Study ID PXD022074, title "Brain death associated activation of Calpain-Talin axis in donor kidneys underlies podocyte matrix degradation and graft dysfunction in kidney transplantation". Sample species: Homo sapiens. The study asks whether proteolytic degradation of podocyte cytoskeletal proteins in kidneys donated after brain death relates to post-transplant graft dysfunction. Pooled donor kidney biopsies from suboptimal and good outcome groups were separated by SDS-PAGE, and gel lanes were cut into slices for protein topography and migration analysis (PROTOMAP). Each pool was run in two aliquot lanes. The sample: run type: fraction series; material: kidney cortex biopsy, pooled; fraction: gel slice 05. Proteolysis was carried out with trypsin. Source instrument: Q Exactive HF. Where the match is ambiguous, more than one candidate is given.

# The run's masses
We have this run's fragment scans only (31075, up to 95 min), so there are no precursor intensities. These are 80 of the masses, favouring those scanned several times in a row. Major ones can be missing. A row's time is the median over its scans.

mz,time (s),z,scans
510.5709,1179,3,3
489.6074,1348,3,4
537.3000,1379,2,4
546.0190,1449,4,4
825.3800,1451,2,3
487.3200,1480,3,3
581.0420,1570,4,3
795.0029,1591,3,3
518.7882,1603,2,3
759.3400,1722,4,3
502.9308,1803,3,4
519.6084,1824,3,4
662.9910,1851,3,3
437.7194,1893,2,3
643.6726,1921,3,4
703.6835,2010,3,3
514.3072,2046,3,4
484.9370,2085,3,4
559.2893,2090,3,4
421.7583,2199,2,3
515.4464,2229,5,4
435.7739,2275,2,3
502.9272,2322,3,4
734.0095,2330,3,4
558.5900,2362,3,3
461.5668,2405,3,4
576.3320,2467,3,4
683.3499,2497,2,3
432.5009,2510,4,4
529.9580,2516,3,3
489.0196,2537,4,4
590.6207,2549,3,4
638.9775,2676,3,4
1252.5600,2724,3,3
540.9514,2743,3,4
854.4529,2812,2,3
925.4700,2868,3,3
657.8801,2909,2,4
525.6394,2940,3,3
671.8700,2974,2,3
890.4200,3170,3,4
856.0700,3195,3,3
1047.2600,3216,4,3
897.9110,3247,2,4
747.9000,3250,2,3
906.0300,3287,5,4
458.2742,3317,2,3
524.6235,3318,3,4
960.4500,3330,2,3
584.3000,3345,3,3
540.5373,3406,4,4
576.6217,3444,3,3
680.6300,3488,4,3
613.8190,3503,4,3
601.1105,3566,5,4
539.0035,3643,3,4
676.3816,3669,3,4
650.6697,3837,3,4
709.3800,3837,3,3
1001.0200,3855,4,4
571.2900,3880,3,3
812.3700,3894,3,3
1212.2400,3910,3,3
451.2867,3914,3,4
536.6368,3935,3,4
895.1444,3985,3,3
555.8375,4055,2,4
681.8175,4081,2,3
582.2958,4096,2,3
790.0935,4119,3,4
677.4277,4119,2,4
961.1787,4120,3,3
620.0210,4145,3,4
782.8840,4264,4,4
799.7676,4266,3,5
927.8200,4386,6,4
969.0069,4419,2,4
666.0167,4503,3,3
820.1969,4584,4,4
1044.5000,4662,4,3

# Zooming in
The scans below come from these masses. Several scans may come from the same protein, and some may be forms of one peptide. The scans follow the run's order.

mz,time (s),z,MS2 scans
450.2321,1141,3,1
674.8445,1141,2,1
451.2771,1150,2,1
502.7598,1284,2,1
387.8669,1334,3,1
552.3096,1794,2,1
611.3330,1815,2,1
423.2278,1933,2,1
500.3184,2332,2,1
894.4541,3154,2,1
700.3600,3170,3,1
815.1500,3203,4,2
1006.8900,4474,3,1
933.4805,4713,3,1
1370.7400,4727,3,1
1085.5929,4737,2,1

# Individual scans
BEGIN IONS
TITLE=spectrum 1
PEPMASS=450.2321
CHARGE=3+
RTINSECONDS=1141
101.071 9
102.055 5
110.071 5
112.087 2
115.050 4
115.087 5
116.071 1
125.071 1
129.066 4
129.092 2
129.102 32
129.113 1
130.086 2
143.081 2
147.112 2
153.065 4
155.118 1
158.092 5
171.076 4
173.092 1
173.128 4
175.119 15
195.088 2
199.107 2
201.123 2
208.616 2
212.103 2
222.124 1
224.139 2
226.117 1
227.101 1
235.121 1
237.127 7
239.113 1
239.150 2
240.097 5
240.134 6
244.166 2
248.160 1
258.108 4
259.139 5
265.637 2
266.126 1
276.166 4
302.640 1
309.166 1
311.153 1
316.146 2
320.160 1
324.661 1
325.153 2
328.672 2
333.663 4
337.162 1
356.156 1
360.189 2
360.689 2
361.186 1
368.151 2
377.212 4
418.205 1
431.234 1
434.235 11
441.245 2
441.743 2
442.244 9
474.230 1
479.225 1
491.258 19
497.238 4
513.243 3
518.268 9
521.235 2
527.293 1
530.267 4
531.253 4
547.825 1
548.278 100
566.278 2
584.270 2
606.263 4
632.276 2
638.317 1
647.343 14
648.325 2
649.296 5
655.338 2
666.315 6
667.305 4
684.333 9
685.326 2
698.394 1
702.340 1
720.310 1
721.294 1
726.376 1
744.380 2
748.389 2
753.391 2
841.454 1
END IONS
Rank 1: QKQESTVGGGTTR
Estimated confidence: high, 99%
Labelled peaks: 101.071: a1; 102.055: imm(E); 112.087: imm(R-NH3); 115.050: internal GG; 129.113: imm(R); 158.092: y1-NH3; 173.128: internal TV-CO; 175.119: y1; 201.123: internal TV; 208.616: y4-H2O^2; 237.127: y5-H2O^2; 239.150: b2-H2O; 240.097: internal QE-H2O; 240.134: b2-NH3; 258.108: internal QE; 259.139: y2-NH3; 265.637: y6-H2O^2; 266.126: y6-NH3^2; 276.166: y2; 360.189: y3-NH3; 377.212: y3; 434.235: y4; 474.230: y5-NH3; 491.258: y5; 497.238: b4-NH3; 530.267: y6-H2O; 531.253: y6-NH3; 548.278: y6; 584.270: b5-NH3; 647.343: y7; 684.333: b6-H2O; 702.340: b6; 748.389: y8
Likely co-fragmented peptide: AAGHPGDPESQQR [z=3] - 143.081: b2; 337.162: b4; 431.234: y3; 518.268: y4; 606.263: b7

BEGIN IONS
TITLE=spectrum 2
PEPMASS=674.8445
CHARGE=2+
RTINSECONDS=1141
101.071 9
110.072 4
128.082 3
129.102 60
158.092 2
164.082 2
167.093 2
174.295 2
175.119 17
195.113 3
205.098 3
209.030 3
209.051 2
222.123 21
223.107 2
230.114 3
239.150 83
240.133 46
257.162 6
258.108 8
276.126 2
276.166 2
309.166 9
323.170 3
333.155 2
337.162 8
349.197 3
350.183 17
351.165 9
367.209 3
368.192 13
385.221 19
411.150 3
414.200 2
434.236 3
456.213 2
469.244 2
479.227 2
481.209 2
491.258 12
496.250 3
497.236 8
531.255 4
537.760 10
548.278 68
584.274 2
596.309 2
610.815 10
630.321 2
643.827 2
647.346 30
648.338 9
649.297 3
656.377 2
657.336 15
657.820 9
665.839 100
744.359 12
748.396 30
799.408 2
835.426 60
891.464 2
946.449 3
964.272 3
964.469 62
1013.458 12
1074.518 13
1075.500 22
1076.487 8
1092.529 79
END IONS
The same neutral mass as scan 1, at another charge and at about the same time. Shared peaks include scan 1's y1, y2, y4, y5, y6, y7 and y8.
Rank 1: QKQESTVGGGTTR
Estimated confidence: high, 99%
Labelled peaks: 101.071: a1; 158.092: y1-NH3; 175.119: y1; 230.114: internal QE-CO; 239.150: b2-H2O; 240.133: b2-NH3; 257.162: b2; 258.108: internal QE; 276.166: y2; 367.209: b3-H2O; 368.192: b3-NH3; 385.221: b3; 434.236: y4; 491.258: y5; 496.250: b4-H2O; 497.236: b4-NH3; 531.255: y6-NH3; 537.760: y11-H2O^2; 548.278: y6; 584.274: b5-NH3; 610.815: y12^2; 630.321: y7-NH3; 647.346: y7; 665.839: precursor-H2O^2; 748.396: y8; 835.426: y9; 964.469: y10; 1074.518: y11-H2O; 1075.500: y11-NH3; 1092.529: y11

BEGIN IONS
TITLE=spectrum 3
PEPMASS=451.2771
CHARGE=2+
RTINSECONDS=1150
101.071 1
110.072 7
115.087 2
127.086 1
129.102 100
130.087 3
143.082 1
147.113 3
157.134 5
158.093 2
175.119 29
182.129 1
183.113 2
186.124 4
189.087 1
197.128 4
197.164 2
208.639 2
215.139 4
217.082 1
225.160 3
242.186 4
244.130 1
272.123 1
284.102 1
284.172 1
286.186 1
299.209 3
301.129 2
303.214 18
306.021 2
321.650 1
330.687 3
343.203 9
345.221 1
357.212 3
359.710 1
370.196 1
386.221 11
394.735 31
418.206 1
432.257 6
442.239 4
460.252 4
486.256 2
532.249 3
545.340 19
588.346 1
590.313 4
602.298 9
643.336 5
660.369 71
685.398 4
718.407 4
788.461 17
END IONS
Rank 1: IKDLEKR
Estimated confidence: low, 50%
Not ruled out: LKDLEKR (low, 50%)
Labelled peaks, taking the likeliest candidate: 158.093: y1-NH3; 175.119: y1; 225.160: b2-NH3; 242.186: b2; 244.130: internal KD; 286.186: y2-NH3; 303.214: y2; 330.687: y5^2; 357.212: b3; 386.221: y6-NH3^2; 394.735: y6^2; 432.257: y3; 486.256: internal KDLE; 545.340: y4; 643.336: y5-NH3; 660.369: y5; 788.461: y6

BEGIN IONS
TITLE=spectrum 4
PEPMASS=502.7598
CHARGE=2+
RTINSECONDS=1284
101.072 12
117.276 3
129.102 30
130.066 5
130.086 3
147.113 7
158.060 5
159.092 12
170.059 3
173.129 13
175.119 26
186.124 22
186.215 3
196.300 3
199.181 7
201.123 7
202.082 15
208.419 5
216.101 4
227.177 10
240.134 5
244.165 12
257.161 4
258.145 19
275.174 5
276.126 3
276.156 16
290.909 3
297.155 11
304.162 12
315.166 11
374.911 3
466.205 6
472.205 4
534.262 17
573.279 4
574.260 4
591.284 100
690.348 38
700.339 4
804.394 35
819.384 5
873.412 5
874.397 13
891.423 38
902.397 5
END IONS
Rank 1: ISNVGSNSAR
Estimated confidence: high, 99%
Labelled peaks: 173.129: a2; 175.119: y1; 201.123: b2; 202.082: internal SN; 297.155: b3-H2O; 315.166: b3; 534.262: y5; 574.260: y6-NH3; 591.284: y6; 690.348: y7; 804.394: y8; 873.412: y9-H2O; 874.397: y9-NH3; 891.423: y9

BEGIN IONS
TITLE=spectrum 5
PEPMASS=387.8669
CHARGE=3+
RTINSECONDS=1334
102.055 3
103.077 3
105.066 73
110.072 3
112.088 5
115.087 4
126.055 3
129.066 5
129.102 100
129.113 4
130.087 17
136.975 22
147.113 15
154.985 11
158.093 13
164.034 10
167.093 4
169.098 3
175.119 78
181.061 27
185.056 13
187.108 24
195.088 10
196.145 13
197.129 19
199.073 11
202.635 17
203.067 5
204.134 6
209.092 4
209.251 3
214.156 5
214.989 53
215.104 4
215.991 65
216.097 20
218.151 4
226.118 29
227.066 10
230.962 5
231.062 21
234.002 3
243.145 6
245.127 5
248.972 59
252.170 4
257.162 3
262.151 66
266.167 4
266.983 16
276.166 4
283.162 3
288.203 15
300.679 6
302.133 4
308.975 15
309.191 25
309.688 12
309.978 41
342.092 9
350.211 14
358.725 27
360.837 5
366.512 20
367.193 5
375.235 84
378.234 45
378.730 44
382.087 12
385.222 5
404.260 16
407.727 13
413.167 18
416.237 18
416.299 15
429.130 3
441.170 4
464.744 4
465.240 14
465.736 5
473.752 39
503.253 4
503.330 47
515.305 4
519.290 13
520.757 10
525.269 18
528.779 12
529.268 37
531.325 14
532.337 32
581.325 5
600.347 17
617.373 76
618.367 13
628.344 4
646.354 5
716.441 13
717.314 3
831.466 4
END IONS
Rank 1: SQDDVNKISR
Estimated confidence: high, 99%
Labelled peaks: 112.088: imm(R-NH3); 129.113: imm(R); 158.093: y1-NH3; 175.119: y1; 199.073: b2-NH3; 216.097: b2; 245.127: y2-NH3; 252.170: y4^2; 262.151: y2; 300.679: y5-NH3^2; 309.191: y5^2; 350.211: y6-NH3^2; 358.725: y6^2; 375.235: y3; 407.727: y7-NH3^2; 416.237: y7^2; 429.130: b4-NH3; 464.744: y8-H2O^2; 465.240: y8-NH3^2; 473.752: y8^2; 503.330: y4; 528.779: y9-H2O^2; 529.268: y9-NH3^2; 600.347: y5-NH3; 617.373: y5; 716.441: y6; 831.466: y7

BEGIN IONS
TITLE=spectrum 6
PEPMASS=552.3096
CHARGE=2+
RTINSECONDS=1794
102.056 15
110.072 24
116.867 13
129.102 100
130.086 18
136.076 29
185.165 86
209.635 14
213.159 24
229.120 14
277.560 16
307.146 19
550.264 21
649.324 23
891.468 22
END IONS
Rank 1: IVELVKDC(cam)K
Estimated confidence: high, 99%
Labelled peaks: 102.056: imm(E); 129.102: y1-H2O; 130.086: y1-NH3; 185.165: a2; 213.159: b2; 229.120: internal VE; 307.146: y2; 550.264: y4; 649.324: y5; 891.468: y7

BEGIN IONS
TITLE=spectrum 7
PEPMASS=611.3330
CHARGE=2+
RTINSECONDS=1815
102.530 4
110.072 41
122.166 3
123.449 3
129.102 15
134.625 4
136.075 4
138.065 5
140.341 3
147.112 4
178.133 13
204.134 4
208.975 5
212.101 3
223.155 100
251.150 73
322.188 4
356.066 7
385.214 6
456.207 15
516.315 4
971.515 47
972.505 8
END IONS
Rank 1: HLPGTAEIQAGK
Estimated confidence: fairly high, 90%
Labelled peaks: 110.072: imm(H); 129.102: y1-H2O; 147.112: y1; 204.134: y2; 223.155: a2; 251.150: b2; 456.207: internal PGTAE; 516.315: y5; 971.515: y10

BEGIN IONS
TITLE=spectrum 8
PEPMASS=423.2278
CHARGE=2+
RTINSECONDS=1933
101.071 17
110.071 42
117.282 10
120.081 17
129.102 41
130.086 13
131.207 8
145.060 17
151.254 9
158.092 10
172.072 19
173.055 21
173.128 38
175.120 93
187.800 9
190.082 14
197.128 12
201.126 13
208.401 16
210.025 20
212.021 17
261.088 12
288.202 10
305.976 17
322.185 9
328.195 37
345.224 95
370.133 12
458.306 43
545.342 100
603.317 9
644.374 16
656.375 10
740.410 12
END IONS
Rank 1: DGQSLGIR
Estimated confidence: high, 99%
Labelled peaks: 101.071: imm(Q); 145.060: a2; 158.092: y1-NH3; 173.055: b2; 175.120: y1; 288.202: y2; 328.195: y3-NH3; 345.224: y3; 370.133: b4-H2O; 458.306: y4; 545.342: y5; 656.375: y6-NH3

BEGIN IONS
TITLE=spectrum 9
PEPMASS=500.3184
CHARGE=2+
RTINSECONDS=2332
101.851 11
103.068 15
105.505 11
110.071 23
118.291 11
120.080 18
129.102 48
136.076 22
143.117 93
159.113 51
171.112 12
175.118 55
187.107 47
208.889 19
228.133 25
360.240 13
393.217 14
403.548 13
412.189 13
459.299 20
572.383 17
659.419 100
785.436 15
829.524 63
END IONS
Rank 1: GLGLSIVGKR
Estimated confidence: high, 99%
Labelled peaks: 143.117: a2; 171.112: b2; 175.118: y1; 228.133: b3; 360.240: y3; 459.299: y4; 572.383: y5; 659.419: y6; 829.524: y8

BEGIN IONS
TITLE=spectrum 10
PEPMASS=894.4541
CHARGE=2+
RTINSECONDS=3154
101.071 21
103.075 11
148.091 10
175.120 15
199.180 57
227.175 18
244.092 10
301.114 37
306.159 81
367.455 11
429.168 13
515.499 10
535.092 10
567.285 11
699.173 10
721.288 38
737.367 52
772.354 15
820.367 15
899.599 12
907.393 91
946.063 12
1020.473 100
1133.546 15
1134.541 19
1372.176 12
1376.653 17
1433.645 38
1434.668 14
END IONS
Rank 1: LIQGDQILSVNGEDMR
Estimated confidence: high, 99%
Labelled peaks: 101.071: imm(Q); 175.120: y1; 199.180: a2; 227.175: b2; 244.092: internal DQ; 301.114: internal QGD; 306.159: y2; 567.285: y10^2; 721.288: y6; 772.354: y14-H2O^2; 820.367: y7; 907.393: y8; 1020.473: y9; 1133.546: y10; 1134.541: y10 M+1; 1376.653: y12; 1433.645: y13

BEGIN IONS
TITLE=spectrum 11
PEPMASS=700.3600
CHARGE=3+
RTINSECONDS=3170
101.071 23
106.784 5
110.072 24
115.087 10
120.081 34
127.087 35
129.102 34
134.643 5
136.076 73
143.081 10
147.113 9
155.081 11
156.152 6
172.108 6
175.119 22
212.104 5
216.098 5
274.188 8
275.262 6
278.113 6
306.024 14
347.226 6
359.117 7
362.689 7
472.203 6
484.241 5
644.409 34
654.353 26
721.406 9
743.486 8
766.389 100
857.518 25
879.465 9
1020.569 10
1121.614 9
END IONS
Rank 1: GPGSDSSLFETYNVELVRK as its M+1 isotope
Estimated confidence: fairly high, 90%
Labelled peaks: 120.081: imm(F); 127.087: a2; 129.102: y1-H2O; 136.076: imm(Y); 147.113: y1; 155.081: b2; 212.104: b3; 278.113: internal YN; 644.409: y5; 743.486: y6; 857.518: y7; 1020.569: y8; 1121.614: y9

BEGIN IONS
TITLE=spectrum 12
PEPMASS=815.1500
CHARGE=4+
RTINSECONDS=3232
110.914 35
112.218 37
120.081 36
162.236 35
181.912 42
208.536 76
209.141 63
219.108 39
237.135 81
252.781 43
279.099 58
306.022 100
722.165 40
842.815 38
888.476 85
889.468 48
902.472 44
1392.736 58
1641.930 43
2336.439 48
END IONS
Rank 1: no reliable match

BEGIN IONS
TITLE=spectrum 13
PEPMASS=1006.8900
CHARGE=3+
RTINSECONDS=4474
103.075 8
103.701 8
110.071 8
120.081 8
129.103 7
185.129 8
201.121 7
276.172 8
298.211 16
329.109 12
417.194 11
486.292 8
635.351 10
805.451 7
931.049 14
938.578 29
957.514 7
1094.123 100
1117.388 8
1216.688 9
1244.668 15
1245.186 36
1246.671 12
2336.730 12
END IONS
Rank 1: TSLDLGMIPNDVQGPSLLIDLPVVAQRR as its M+1 isotope
Estimated confidence: low, 60%
Labelled peaks: 201.121: internal SL; 417.194: b4; 931.049: y17^2; 938.578: y8; 1094.123: y20^2; 1244.668: y23^2

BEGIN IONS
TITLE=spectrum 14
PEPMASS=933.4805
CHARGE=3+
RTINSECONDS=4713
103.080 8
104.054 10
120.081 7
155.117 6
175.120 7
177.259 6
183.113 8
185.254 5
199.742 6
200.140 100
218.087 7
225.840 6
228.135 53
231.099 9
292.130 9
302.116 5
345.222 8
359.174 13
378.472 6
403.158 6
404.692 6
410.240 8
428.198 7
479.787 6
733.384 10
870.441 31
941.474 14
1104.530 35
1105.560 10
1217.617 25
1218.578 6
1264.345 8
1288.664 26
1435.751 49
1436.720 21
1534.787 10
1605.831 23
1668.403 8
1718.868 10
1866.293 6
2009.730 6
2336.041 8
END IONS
Rank 1: NLMSLTEYQIAVFAIYAHTASEGLR
Estimated confidence: high, 99%
Labelled peaks: 104.054: imm(M); 120.081: imm(F); 175.120: y1; 200.140: a2; 228.135: b2; 231.099: internal TE; 292.130: internal YQ; 345.222: y3; 359.174: b3; 428.198: b4-H2O; 733.384: y7; 870.441: y8; 941.474: y9; 1104.530: y10; 1217.617: y11; 1218.578: b22-H2O^2; 1288.664: y12; 1435.751: y13; 1534.787: y14; 1605.831: y15

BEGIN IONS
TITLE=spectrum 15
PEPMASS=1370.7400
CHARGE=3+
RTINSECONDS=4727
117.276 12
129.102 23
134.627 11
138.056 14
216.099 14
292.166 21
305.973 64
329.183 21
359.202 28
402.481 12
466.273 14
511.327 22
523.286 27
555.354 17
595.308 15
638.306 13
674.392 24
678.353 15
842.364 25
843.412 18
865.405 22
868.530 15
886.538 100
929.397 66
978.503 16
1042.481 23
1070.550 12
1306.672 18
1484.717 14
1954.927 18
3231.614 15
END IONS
Rank 1: IVYKPVSVPGPTLETFVGADINTILITN(deam)LLSGM(ox)DYNVK as its M+1 isotope
Estimated confidence: low, 45%
Not ruled out: IVYKPVSVPGPTLETFVGADINTILITNLLSGM(ox)DYNVK as its M+2 isotope (very low, 15%)
Labelled peaks, taking the likeliest candidate: 129.102: y1-H2O; 292.166: internal YK; 523.286: y4; 595.308: internal PGPTLE; 638.306: y5; 842.364: y7; 868.530: b8-H2O; 886.538: b8; 929.397: y8; 1042.481: y9; 1484.717: y13

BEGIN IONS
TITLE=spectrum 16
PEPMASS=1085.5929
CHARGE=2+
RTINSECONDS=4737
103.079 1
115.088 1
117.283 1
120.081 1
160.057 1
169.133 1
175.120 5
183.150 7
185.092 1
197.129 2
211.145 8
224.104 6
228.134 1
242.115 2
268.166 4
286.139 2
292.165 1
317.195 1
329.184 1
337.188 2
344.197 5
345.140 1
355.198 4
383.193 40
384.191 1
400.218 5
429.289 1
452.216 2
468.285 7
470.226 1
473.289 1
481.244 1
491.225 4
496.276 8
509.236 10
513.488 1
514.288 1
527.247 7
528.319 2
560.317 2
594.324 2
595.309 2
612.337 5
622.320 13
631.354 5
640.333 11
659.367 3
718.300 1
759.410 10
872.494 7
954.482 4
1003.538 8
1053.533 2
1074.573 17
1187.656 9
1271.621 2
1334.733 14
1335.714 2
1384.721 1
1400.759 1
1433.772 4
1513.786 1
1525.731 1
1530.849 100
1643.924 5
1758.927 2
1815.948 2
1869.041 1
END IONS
Rank 1: GSPLGDIPVFIAMIQASGVAAR
Estimated confidence: high, 98%
Labelled peaks: 120.081: imm(F); 169.133: internal PV-CO; 175.120: y1; 183.150: internal PL-CO; 185.092: internal SP; 197.129: internal PV; 211.145: internal PL; 224.104: b3-H2O; 228.134: internal GVA; 242.115: b3; 268.166: internal PLG; 286.139: internal LGD; 317.195: y3; 337.188: b4-H2O; 344.197: internal PVF; 355.198: b4; 383.193: internal PLGD; 400.218: internal IQAS; 473.289: y5; 496.276: internal PLGDI; 509.236: b6-H2O; 527.247: b6; 528.319: internal PVFIA; 560.317: y6; 594.324: y12^2; 612.337: a7; 622.320: b7-H2O; 631.354: y7; 640.333: b7; 759.410: y8; 872.494: y9; 1003.538: y10; 1074.573: y11; 1187.656: y12; 1334.733: y13; 1433.772: y14; 1530.849: y15; 1643.924: y16

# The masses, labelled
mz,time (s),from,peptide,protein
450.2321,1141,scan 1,QKQESTVGGGTTR,COL14A1
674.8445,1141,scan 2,QKQESTVGGGTTR,COL14A1
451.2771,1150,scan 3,IKDLEKR (I or L uncertain),COL14A1 (or a close relative)
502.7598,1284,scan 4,ISNVGSNSAR,COL14A1
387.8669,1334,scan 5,SQDDVNKISR,COL14A1
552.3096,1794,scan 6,IVELVKDC(cam)K,PATJ
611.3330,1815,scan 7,HLPGTAEIQAGK,SLCO4C1
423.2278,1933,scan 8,DGQSLGIR,PATJ
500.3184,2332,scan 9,GLGLSIVGKR,PATJ (or a close relative)
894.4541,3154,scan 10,LIQGDQILSVNGEDMR,PATJ
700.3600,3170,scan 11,GPGSDSSLFETYNVELVRK as its M+1 isotope,PATJ
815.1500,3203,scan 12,no label,-
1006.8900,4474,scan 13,TSLDLGMIPNDVQGPSLLIDLPVVAQRR as its M+1 isotope (uncertain),"PATJ, if the peptide is right"
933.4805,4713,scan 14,NLMSLTEYQIAVFAIYAHTASEGLR,COL14A1
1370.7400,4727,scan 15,IVYKPVSVPGPTLETFVGADINTILITN(deam)LLSGM(ox)DYNVK as its M+1 isotope (only a guess),"COL14A1, if the peptide is right"
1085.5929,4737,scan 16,GSPLGDIPVFIAMIQASGVAAR,PATJ

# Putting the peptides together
- Scans 1, 2, 3, 4, 5 and 14: 5 peptides of Collagen alpha-1(XIV) chain (COL14A1, Q05707). These scans cover residues 117-123, 411-435, 543-552, 959-971 and 1146-1155 of its 1796 residues. 1 of the peptides could also come from a close relative. Scan 15 may belong here too.
- Scans 6, 8, 9, 10, 11 and 16: 6 peptides of InaD-like protein (PATJ, Q8NI35). These scans cover residues 353-379, 686-694, 1543-1552, 1574-1589 and 1696-1717 of its 1801 residues. 1 of the peptides could also come from a close relative. Scan 13 may belong here too.